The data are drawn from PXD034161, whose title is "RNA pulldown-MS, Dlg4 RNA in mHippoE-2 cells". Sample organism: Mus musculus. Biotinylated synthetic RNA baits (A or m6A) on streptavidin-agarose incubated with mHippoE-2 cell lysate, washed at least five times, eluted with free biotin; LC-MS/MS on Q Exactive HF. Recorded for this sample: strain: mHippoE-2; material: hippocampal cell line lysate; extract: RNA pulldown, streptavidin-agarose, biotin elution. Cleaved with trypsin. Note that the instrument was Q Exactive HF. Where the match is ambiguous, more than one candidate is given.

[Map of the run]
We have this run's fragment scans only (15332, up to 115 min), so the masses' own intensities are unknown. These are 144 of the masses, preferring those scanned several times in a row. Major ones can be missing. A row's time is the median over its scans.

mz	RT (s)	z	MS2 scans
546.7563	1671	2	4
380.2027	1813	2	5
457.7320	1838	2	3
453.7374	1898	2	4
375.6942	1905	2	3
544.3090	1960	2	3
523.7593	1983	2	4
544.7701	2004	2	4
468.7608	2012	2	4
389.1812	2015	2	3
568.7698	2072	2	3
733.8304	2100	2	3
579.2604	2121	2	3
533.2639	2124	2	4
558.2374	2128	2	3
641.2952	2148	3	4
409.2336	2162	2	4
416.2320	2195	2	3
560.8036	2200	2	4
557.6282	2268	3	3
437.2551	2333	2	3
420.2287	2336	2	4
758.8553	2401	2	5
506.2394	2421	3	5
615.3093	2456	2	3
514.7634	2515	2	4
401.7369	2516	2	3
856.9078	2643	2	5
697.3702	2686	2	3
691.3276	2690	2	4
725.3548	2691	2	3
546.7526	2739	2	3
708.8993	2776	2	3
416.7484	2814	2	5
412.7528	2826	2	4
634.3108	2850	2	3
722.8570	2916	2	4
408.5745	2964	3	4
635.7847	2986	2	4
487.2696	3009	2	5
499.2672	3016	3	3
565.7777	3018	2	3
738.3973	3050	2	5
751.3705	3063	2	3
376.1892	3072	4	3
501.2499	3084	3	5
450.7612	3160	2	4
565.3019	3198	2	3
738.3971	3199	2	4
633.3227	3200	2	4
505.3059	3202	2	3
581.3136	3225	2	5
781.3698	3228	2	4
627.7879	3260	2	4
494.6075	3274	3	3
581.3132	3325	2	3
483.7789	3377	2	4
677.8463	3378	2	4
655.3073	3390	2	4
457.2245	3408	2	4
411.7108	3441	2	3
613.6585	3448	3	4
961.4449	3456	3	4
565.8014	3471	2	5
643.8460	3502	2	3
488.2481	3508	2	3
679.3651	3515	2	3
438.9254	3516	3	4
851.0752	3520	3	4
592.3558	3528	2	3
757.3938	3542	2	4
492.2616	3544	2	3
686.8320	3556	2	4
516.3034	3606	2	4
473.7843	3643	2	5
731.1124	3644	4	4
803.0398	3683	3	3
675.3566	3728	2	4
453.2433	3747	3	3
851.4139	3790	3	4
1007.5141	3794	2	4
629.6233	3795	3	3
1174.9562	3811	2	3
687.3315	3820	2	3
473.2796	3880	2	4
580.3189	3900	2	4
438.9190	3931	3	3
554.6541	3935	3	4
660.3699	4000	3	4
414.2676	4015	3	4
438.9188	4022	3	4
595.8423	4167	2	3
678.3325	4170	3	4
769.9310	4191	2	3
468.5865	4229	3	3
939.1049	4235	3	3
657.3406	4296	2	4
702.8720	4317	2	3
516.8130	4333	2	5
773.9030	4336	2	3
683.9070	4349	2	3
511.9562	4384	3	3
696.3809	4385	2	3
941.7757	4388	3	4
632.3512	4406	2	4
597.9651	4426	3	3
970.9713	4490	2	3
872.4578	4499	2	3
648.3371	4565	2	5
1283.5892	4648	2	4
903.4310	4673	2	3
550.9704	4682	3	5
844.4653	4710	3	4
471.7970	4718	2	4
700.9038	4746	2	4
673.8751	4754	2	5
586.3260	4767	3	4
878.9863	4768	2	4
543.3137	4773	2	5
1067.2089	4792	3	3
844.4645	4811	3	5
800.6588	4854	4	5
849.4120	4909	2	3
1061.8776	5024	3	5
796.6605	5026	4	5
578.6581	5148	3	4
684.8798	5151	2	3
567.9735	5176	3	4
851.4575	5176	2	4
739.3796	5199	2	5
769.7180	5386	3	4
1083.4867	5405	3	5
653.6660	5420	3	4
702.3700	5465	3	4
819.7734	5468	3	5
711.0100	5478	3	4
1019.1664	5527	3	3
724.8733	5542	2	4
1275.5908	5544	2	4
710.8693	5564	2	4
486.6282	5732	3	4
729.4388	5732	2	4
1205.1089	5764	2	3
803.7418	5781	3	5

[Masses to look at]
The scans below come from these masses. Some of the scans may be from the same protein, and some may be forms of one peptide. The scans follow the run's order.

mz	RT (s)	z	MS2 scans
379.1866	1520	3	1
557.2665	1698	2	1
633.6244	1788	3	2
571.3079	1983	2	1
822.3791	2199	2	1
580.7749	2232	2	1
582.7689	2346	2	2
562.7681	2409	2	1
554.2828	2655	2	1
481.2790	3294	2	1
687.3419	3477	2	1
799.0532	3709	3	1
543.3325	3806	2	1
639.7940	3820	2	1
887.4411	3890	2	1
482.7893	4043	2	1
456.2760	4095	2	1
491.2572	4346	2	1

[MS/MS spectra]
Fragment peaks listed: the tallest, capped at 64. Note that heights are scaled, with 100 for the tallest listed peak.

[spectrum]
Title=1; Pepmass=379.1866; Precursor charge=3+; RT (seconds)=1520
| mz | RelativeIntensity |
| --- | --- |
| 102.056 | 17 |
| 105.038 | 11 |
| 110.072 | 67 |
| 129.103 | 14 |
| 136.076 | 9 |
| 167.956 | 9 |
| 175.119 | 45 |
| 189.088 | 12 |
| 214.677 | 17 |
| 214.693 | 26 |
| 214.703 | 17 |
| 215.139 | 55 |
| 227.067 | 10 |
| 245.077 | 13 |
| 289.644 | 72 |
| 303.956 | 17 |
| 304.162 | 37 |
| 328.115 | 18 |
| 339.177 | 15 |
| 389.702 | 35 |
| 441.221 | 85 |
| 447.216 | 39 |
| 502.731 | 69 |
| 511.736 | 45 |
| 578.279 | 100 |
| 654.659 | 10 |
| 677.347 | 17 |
Suggested sequence: LEDTVHHER, probability 99%
Source protein: Rho GTPase-activating protein 22 (Arhgap22, Q8BL80)
Fragment assignments: 175.119 -> y1+ | 304.162 -> y2+ | 441.221 -> y3+ | 578.279 -> y4+ | 289.644 -> y4++ | 677.347 -> y5+ | 339.177 -> y5++ | 389.702 -> y6++ | 447.216 -> y7++ | 511.736 -> y8++ | 502.731 -> y8-H2O++ | 215.139 -> a2+ | 227.067 -> ED-H2O internal | 245.077 -> ED internal | 102.056 -> E immonium | 110.072 -> H immonium

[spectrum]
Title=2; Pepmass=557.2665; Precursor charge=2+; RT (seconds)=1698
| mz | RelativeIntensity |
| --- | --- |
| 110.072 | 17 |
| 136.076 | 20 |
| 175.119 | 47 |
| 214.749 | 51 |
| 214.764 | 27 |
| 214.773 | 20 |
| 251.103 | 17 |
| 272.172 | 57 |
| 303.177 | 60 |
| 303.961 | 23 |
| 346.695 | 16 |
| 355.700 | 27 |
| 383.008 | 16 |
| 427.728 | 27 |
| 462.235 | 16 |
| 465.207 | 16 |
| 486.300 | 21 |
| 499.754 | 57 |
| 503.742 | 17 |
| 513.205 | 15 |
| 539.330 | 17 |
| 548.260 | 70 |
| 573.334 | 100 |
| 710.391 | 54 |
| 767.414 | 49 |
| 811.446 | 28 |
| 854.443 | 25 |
Suggested sequence: DGSSGHSTLPR, probability 99%
Source protein: Tensin-2 (Tns2, Q8CGB6)
Fragment assignments: 175.119 -> y1+ | 272.172 -> y2+ | 486.300 -> y4+ | 573.334 -> y5+ | 710.391 -> y6+ | 355.700 -> y6++ | 767.414 -> y7+ | 854.443 -> y8+ | 427.728 -> y8++ | 499.754 -> y10++ | 346.695 -> y6-H2O++ | 462.235 -> y9-H2O++ | 548.260 -> p-H2O++ | 110.072 -> H immonium

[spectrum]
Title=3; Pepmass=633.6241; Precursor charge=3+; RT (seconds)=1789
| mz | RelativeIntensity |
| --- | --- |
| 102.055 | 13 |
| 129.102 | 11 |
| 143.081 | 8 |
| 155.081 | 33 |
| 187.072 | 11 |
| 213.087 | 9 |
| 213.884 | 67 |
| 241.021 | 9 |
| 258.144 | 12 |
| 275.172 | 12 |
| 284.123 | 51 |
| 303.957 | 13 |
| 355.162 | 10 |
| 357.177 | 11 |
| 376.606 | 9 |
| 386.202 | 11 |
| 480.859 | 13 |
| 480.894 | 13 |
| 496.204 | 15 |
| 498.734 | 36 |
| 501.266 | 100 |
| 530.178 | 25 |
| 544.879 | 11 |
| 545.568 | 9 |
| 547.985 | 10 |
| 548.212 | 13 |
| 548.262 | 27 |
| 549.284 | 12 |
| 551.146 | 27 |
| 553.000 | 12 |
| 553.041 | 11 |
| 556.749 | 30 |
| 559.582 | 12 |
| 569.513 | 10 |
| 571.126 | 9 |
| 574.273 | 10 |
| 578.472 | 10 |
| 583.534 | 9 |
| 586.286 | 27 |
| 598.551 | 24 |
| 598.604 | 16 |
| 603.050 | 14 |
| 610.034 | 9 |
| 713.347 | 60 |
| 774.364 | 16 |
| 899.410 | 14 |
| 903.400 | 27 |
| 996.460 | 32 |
Suggested sequence: STEKQEAEPGEPDPEQK, probability 90%
Source protein: Myosin phosphatase Rho-interacting protein (Mprip, P97434)
Fragment assignments: 275.172 -> y2+ | 501.266 -> y4+ | 713.347 -> y6+ | 357.177 -> y6++ | 899.410 -> y8+ | 996.460 -> y9+ | 498.734 -> y9++ | 774.364 -> b7+ | 903.400 -> b8+ | 129.102 -> y1-H2O+ | 258.144 -> y2-NH3+ | 386.202 -> y3-H2O+ | 284.123 -> EPG internal | 355.162 -> PEQ internal | 496.204 -> PGEPD internal | 102.055 -> E immonium

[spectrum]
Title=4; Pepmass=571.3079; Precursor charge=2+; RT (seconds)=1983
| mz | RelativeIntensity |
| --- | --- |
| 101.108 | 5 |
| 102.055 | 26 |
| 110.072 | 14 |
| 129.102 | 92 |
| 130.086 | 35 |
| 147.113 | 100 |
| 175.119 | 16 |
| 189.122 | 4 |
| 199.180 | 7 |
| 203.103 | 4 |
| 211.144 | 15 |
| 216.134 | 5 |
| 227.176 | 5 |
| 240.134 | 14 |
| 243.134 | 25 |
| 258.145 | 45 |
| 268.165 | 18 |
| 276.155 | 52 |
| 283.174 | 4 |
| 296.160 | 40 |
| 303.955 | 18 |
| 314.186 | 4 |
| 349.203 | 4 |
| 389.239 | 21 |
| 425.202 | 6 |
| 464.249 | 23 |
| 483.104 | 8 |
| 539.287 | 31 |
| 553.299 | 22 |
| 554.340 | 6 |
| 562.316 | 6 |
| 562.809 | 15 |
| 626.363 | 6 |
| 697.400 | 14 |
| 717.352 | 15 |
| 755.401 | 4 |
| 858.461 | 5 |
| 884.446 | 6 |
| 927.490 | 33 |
Suggested sequence: no confident match

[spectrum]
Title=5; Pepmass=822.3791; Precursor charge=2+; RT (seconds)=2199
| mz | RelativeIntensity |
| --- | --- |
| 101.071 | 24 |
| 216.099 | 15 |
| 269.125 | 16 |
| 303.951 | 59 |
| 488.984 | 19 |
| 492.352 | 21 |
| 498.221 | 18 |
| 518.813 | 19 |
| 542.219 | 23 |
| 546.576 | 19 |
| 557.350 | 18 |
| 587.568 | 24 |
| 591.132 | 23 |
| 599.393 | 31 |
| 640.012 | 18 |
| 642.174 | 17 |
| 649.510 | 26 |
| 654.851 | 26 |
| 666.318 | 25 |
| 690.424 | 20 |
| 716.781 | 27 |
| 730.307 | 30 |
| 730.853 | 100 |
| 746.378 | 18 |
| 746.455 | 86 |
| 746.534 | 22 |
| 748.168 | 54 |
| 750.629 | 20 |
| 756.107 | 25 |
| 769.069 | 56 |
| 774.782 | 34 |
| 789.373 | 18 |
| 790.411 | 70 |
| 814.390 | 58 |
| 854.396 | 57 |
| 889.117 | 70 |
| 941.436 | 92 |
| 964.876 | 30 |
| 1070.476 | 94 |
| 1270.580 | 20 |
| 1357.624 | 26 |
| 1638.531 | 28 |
Suggested sequence: ASQSSLESSTGPSYSR, probability 90%
Source protein: Regulating synaptic membrane exocytosis protein 2 (Rims2, Q9EQZ7)
Fragment assignments: 666.318 -> y6+ | 854.396 -> y8+ | 941.436 -> y9+ | 1070.476 -> y10+ | 1270.580 -> y12+ | 1357.624 -> y13+ | 269.125 -> b3-H2O+ | 101.071 -> Q immonium

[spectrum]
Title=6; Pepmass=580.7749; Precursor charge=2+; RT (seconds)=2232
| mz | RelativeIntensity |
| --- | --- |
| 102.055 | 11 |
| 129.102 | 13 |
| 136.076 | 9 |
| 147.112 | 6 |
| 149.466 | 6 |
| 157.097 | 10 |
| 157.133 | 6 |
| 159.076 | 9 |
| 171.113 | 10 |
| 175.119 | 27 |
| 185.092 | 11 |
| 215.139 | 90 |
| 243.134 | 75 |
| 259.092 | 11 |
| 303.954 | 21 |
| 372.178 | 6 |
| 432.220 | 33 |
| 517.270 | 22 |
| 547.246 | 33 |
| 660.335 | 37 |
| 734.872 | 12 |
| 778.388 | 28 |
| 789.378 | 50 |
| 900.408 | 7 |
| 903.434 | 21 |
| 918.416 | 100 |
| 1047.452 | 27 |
Suggested sequence: LEEELDQER, probability 98%
Source protein: Rho GTPase-activating protein 22 (Arhgap22, Q8BL80)
Fragment assignments: 175.119 -> y1+ | 432.220 -> y3+ | 547.246 -> y4+ | 660.335 -> y5+ | 789.378 -> y6+ | 918.416 -> y7+ | 1047.452 -> y8+ | 243.134 -> b2+ | 372.178 -> b3+ | 900.408 -> y7-H2O+ | 215.139 -> a2+ | 259.092 -> EE internal | 102.055 -> E immonium

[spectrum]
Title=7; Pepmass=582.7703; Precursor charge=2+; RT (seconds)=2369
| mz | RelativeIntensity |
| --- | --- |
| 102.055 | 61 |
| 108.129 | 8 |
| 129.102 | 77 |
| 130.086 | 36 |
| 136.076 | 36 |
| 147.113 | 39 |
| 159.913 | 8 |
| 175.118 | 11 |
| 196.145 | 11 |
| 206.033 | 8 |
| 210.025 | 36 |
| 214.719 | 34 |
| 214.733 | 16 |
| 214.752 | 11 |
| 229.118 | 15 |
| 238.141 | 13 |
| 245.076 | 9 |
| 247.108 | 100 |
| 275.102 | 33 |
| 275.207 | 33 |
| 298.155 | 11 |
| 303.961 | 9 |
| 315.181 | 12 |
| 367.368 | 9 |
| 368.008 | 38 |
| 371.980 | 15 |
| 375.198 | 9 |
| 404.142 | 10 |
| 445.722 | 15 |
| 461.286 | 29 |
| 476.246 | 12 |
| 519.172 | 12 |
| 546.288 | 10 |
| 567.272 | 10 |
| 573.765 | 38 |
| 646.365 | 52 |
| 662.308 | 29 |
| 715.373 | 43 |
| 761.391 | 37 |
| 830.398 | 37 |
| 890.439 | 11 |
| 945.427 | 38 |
Suggested sequence: [Gln->pyro-Glu]-QYEDGQWKK, probability 99%
Source protein: Myosin phosphatase Rho-interacting protein (Mprip, P97434)
Fragment assignments: 147.113 -> y1+ | 275.207 -> y2+ | 461.286 -> y3+ | 646.365 -> y5+ | 761.391 -> y6+ | 890.439 -> y7+ | 445.722 -> y7++ | 275.102 -> b2+ | 404.142 -> b3+ | 519.172 -> b4+ | 129.102 -> y1-H2O+ | 130.086 -> y1-NH3+ | 247.108 -> a2+ | 573.765 -> p-H2O++ | 245.076 -> ED internal | 315.181 -> WK internal | 102.055 -> E immonium | 136.076 -> Y immonium

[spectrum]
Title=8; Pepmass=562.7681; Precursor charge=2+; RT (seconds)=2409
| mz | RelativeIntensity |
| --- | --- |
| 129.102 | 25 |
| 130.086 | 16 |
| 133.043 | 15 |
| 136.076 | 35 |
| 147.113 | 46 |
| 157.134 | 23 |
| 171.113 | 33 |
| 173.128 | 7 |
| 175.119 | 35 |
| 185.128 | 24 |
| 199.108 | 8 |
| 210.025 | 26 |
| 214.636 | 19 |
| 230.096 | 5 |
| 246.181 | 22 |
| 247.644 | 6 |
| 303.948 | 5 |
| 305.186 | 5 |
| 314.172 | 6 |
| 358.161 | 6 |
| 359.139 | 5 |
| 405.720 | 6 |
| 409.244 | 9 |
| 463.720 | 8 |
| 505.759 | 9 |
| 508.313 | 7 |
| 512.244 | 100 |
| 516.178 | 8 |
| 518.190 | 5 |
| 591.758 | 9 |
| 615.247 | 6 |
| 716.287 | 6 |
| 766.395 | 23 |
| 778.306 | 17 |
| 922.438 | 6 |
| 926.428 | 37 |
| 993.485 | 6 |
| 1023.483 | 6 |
Suggested sequence: TPC[Carbamidomethyl]EEVYVK, probability 99%
Source protein: Filamin-C (Flnc, Q8VHX6)
Fragment assignments: 147.113 -> y1+ | 246.181 -> y2+ | 409.244 -> y3+ | 508.313 -> y4+ | 766.395 -> y6+ | 926.428 -> y7+ | 463.720 -> y7++ | 1023.483 -> y8+ | 512.244 -> y8++ | 199.108 -> b2+ | 359.139 -> b3+ | 716.287 -> b6+ | 129.102 -> y1-H2O+ | 130.086 -> y1-NH3+ | 171.113 -> a2+ | 358.161 -> EEV internal | 516.178 -> PC[Carbamidomethyl]EE internal | 518.190 -> C[Carbamidomethyl]EEV internal | 615.247 -> PC[Carbamidomethyl]EEV internal | 778.306 -> PC[Carbamidomethyl]EEVY internal | 133.043 -> C(cam) immonium | 136.076 -> Y immonium

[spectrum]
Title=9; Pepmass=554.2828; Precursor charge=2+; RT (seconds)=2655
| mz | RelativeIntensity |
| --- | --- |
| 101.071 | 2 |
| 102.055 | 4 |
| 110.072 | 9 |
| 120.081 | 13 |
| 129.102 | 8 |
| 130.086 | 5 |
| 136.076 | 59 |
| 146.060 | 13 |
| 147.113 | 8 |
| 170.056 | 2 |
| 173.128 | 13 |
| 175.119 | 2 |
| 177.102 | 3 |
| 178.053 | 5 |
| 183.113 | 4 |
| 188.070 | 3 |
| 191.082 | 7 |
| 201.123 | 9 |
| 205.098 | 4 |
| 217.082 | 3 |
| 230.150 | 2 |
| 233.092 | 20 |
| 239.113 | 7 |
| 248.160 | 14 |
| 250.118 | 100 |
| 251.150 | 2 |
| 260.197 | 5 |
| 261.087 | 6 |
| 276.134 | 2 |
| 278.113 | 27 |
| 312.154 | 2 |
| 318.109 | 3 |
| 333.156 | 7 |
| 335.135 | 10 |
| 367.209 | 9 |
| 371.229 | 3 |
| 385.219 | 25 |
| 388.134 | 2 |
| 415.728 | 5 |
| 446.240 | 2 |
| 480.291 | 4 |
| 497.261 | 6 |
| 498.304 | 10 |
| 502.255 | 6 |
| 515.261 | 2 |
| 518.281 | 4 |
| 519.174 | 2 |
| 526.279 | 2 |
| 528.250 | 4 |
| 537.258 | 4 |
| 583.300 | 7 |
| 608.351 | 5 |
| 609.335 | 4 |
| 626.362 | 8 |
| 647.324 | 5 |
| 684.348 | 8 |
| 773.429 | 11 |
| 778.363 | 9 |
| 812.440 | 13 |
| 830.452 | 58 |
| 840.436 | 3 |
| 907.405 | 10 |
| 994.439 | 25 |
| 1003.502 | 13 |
Suggested sequence: NYGFQIHTK, probability 99%
Source protein: Myosin phosphatase Rho-interacting protein (Mprip, P97434) (or a close relative)
Fragment assignments: 147.113 -> y1+ | 248.160 -> y2+ | 385.219 -> y3+ | 498.304 -> y4+ | 626.362 -> y5+ | 773.429 -> y6+ | 830.452 -> y7+ | 415.728 -> y7++ | 497.261 -> y8++ | 278.113 -> b2+ | 335.135 -> b3+ | 129.102 -> y1-H2O+ | 130.086 -> y1-NH3+ | 230.150 -> y2-H2O+ | 367.209 -> y3-H2O+ | 480.291 -> y4-H2O+ | 608.351 -> y5-H2O+ | 609.335 -> y5-NH3+ | 812.440 -> y7-H2O+ | 261.087 -> b2-NH3+ | 318.109 -> b3-NH3+ | 250.118 -> a2+ | 177.102 -> GF-CO internal | 205.098 -> GF internal | 239.113 -> HT internal | 251.150 -> IH internal | 276.134 -> FQ internal | 333.156 -> GFQ internal | 446.240 -> GFQI internal | 526.279 -> FQIH internal | 101.071 -> Q immonium | 110.072 -> H immonium | 120.081 -> F immonium | 136.076 -> Y immonium
Likely interfering peptide: ISEMEEELK, charge 2, m/z 554.27; its peaks: 201.123 -> b2+ | 260.197 -> y2+ | 518.281 -> y4+ | 647.324 -> y5+ | 778.363 -> y6+ | 907.405 -> y7+ | 994.439 -> y8+

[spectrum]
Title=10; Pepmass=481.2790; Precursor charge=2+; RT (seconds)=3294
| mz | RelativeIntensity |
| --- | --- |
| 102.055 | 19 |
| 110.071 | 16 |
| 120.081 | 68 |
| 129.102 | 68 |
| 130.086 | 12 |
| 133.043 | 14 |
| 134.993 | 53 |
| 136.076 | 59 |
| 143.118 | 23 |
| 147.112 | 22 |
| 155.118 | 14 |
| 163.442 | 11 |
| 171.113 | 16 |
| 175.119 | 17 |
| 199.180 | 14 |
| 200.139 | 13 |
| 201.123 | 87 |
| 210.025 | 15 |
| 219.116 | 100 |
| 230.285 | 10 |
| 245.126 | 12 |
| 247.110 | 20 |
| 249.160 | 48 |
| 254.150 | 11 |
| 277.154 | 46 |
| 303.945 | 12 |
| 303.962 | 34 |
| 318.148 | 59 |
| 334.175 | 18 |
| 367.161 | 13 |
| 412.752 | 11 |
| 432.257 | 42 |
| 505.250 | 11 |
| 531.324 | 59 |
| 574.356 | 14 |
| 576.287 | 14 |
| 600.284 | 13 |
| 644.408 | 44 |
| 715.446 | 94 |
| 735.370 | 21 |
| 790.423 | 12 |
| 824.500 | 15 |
Suggested sequence: M[Oxidation]VAIVGLSR, probability 99%
Source protein: Regulating synaptic membrane exocytosis protein 2 (Rims2, Q9EQZ7)
Fragment assignments: 175.119 -> y1+ | 432.257 -> y4+ | 531.324 -> y5+ | 644.408 -> y6+ | 715.446 -> y7+ | 247.110 -> b2+ | 318.148 -> b3+ | 245.126 -> y2-NH3+ | 254.150 -> b3-CH4SO+ | 219.116 -> a2+

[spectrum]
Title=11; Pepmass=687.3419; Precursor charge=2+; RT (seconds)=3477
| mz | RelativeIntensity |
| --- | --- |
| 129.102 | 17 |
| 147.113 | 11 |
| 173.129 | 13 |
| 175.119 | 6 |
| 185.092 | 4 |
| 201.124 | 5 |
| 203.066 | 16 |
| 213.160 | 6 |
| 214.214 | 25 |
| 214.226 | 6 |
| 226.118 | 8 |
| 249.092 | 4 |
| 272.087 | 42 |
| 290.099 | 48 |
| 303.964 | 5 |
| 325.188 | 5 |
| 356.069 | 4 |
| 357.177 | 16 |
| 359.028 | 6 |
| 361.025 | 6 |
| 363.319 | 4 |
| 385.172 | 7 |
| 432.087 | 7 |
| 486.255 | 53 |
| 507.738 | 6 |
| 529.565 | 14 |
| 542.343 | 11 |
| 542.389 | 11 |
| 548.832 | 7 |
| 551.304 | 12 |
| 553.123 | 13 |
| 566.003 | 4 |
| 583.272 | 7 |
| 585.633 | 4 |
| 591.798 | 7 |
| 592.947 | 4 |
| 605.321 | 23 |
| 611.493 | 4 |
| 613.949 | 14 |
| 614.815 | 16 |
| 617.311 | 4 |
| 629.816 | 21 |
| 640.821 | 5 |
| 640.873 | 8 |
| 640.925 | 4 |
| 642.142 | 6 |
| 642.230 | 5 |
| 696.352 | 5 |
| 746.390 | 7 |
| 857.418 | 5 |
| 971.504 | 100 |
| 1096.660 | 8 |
Suggested sequence: SDSLPQVEELEK, probability 90%
Source protein: Protein phosphatase Slingshot homolog 1 (Ssh1, Q76I79)
Fragment assignments: 147.113 -> y1+ | 746.390 -> y6+ | 971.504 -> y8+ | 486.255 -> y8++ | 203.066 -> b2+ | 290.099 -> b3+ | 129.102 -> y1-H2O+ | 857.418 -> y7-NH3+ | 272.087 -> b3-H2O+ | 385.172 -> b4-H2O+ | 173.129 -> SL-CO internal | 201.124 -> SL internal | 226.118 -> PQ internal | 325.188 -> PQV internal | 357.177 -> QVE internal | 583.272 -> PQVEE internal | 696.352 -> PQVEEL internal

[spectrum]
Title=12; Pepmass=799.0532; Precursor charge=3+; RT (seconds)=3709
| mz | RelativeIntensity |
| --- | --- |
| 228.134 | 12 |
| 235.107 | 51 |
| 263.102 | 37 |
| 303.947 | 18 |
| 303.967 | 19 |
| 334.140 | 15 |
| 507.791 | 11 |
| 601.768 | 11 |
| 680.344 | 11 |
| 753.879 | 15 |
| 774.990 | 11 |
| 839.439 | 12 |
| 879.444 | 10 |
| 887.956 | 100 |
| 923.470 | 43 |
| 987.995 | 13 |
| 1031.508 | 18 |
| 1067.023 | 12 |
Suggested sequence: DFASEAPTAPLSDAC[Carbamidomethyl]PLSPHRR, probability 90%
Source protein: Myosin phosphatase Rho-interacting protein (Mprip, P97434)
Fragment assignments: 887.956 -> y16++ | 923.470 -> y17++ | 987.995 -> y18++ | 1031.508 -> y19++ | 1067.023 -> y20++ | 263.102 -> b2+ | 334.140 -> b3+ | 879.444 -> y16-NH3++ | 235.107 -> a2+

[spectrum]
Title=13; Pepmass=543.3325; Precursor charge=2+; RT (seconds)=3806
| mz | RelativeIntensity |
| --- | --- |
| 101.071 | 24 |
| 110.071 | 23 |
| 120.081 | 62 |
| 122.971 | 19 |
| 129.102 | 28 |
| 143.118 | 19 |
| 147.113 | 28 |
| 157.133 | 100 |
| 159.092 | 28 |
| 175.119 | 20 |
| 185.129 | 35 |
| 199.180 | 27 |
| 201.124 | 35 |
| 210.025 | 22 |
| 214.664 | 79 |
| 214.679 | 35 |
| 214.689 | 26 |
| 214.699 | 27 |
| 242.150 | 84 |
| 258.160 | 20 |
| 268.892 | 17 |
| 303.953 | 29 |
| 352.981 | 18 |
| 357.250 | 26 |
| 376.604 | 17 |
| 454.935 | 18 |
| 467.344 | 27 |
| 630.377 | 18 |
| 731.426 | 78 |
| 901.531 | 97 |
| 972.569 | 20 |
Suggested sequence: LAGLTVSSPLK, probability 99%
Source protein: Protein phosphatase Slingshot homolog 1 (Ssh1, Q76I79)
Fragment assignments: 147.113 -> y1+ | 357.250 -> y3+ | 630.377 -> y6+ | 731.426 -> y7+ | 901.531 -> y9+ | 972.569 -> y10+ | 185.129 -> b2+ | 242.150 -> b3+ | 129.102 -> y1-H2O+ | 157.133 -> a2+ | 201.124 -> TV internal

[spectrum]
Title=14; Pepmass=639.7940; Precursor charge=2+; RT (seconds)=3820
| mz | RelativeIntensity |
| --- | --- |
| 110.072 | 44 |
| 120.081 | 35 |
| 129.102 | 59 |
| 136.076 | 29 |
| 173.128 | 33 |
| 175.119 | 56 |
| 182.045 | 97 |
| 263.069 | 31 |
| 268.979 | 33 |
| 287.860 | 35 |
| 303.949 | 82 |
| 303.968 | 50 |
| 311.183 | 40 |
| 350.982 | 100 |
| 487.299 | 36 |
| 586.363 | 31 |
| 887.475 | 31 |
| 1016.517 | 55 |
Suggested sequence: DM[Oxidation]EDWVQAIR, probability 99%
Source protein: Rho GTPase-activating protein 22 (Arhgap22, Q8BL80)
Fragment assignments: 175.119 -> y1+ | 487.299 -> y4+ | 586.363 -> y5+ | 887.475 -> y7+ | 1016.517 -> y8+ | 263.069 -> b2+

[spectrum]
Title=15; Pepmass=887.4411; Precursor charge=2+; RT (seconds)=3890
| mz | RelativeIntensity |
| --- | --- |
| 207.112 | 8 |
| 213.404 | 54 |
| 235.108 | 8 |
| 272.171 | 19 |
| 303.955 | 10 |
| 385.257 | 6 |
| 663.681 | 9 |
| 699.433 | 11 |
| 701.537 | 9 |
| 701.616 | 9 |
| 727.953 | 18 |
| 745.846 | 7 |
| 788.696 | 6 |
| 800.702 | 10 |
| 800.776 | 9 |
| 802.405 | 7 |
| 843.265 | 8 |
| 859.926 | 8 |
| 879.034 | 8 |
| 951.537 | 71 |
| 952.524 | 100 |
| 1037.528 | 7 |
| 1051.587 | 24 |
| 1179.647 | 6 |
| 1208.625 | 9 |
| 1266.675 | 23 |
Suggested sequence: SFSMMGHAEQLGLIPR, probability 60%; none of these, probability 40%
Source protein: Kinesin-like protein KIF13A (Kif13a, Q9EQW7), if the peptide is right
Fragment assignments: 272.171 -> y2+ | 385.257 -> y3+ | 235.108 -> b2+ | 207.112 -> a2+

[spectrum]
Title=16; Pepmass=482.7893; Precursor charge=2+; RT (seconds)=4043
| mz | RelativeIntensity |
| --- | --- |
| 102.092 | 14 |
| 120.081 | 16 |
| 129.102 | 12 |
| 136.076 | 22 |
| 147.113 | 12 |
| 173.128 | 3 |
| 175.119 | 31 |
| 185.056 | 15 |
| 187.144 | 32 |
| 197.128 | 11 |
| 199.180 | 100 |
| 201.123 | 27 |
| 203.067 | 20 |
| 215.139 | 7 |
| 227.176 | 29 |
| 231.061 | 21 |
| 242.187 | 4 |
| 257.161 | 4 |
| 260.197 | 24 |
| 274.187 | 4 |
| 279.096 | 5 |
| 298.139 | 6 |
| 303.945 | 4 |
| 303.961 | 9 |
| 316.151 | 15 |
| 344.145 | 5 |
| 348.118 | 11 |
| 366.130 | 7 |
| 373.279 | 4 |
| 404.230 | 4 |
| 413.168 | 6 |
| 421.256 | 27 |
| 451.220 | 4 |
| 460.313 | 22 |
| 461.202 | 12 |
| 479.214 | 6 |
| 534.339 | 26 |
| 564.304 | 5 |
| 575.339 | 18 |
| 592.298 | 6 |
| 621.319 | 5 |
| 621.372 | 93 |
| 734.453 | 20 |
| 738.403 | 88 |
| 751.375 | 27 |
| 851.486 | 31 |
Suggested sequence: ILYDSLLK, probability 99%
Source protein: Centrosomal protein of 55 kDa (Cep55, Q8BT07)
Fragment assignments: 147.113 -> y1+ | 260.197 -> y2+ | 373.279 -> y3+ | 460.313 -> y4+ | 575.339 -> y5+ | 738.403 -> y6+ | 851.486 -> y7+ | 227.176 -> b2+ | 592.298 -> b5+ | 129.102 -> y1-H2O+ | 242.187 -> y2-H2O+ | 199.180 -> a2+ | 564.304 -> a5+ | 173.128 -> SL-CO internal | 185.056 -> DS-H2O internal | 201.123 -> SL internal | 203.067 -> DS internal | 279.096 -> YD internal | 298.139 -> DSL-H2O internal | 316.151 -> DSL internal | 348.118 -> YDS-H2O internal | 366.130 -> YDS internal | 479.214 -> LYDS internal | 136.076 -> Y immonium

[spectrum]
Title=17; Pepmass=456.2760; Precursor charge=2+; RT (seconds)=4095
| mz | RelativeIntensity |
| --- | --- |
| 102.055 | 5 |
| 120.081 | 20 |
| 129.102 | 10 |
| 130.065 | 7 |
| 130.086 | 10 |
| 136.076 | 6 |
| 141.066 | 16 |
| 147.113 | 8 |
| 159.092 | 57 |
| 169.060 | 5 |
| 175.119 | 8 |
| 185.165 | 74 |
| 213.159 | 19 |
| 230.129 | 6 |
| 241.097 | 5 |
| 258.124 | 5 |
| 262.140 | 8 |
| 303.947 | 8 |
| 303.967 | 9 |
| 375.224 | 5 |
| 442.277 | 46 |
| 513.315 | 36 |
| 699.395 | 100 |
Suggested sequence: VIWAPLGR, probability 98%
Source protein: Rho GTPase-activating protein 22 (Arhgap22, Q8BL80)
Fragment assignments: 175.119 -> y1+ | 442.277 -> y4+ | 513.315 -> y5+ | 699.395 -> y6+ | 213.159 -> b2+ | 185.165 -> a2+ | 230.129 -> WA-CO internal | 258.124 -> WA internal | 159.092 -> W immonium

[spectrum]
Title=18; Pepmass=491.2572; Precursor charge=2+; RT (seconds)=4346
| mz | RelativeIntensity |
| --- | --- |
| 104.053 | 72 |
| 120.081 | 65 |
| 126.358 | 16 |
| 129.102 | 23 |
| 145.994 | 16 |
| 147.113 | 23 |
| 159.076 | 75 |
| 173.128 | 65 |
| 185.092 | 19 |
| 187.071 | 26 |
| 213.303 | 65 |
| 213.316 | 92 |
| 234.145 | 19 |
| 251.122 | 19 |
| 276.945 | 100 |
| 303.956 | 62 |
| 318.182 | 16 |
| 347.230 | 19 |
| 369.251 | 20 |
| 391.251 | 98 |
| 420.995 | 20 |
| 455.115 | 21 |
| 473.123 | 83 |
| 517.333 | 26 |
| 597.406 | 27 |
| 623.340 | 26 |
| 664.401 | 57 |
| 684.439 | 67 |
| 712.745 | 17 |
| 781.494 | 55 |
Suggested sequence: DAMFGILSK, probability 99%
Source protein: Protein phosphatase Slingshot homolog 1 (Ssh1, Q76I79)
Fragment assignments: 147.113 -> y1+ | 234.145 -> y2+ | 347.230 -> y3+ | 517.333 -> y5+ | 664.401 -> y6+ | 187.071 -> b2+ | 129.102 -> y1-H2O+ | 159.076 -> a2+ | 318.182 -> FGI internal | 104.053 -> M immonium | 120.081 -> F immonium

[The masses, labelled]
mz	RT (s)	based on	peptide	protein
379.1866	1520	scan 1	LEDTVHHER	Arhgap22
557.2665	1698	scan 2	DGSSGHSTLPR	Tns2
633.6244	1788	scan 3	STEKQEAEPGEPDPEQK	Mprip
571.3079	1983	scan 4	unknown	-
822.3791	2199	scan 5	ASQSSLESSTGPSYSR	Rims2
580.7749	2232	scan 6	LEEELDQER	Arhgap22
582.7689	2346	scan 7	[Gln->pyro-Glu]-QYEDGQWKK	Mprip
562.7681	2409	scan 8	TPC[Carbamidomethyl]EEVYVK	Flnc
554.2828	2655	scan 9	NYGFQIHTK	Mprip (or a close relative)
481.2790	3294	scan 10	M[Oxidation]VAIVGLSR	Rims2
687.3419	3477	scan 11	SDSLPQVEELEK	Ssh1
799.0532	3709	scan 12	DFASEAPTAPLSDAC[Carbamidomethyl]PLSPHRR	Mprip
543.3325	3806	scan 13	LAGLTVSSPLK	Ssh1
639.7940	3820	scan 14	DM[Oxidation]EDWVQAIR	Arhgap22
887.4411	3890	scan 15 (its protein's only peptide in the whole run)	SFSMMGHAEQLGLIPR (uncertain)	Kif13a, if the peptide is right (rests on one peptide)
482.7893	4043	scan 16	ILYDSLLK	Cep55
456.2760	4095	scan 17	VIWAPLGR	Arhgap22
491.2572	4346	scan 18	DAMFGILSK	Ssh1

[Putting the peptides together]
- Scans 1, 6, 14 and 17: 4 peptides of Rho GTPase-activating protein 22 (Arhgap22, Q8BL80). These scans cover residues 138-147, 149-156, 163-171 and 642-650 of its 702 residues.
- Scans 3, 7, 9 and 12: 4 peptides of Myosin phosphatase Rho-interacting protein (Mprip, P97434). These scans cover residues 347-368, 396-404, 448-456 and 509-525 of its 1024 residues. 1 of the peptides could also come from a close relative.
- Scans 5 and 10: 2 peptides of Regulating synaptic membrane exocytosis protein 2 (Rims2, Q9EQZ7). These scans cover residues 1273-1281 and 1514-1529 of its 1530 residues.
- Scans 11, 13 and 18: 3 peptides of Protein phosphatase Slingshot homolog 1 (Ssh1, Q76I79). These scans cover residues 583-594, 636-644 and 956-966 of its 1042 residues.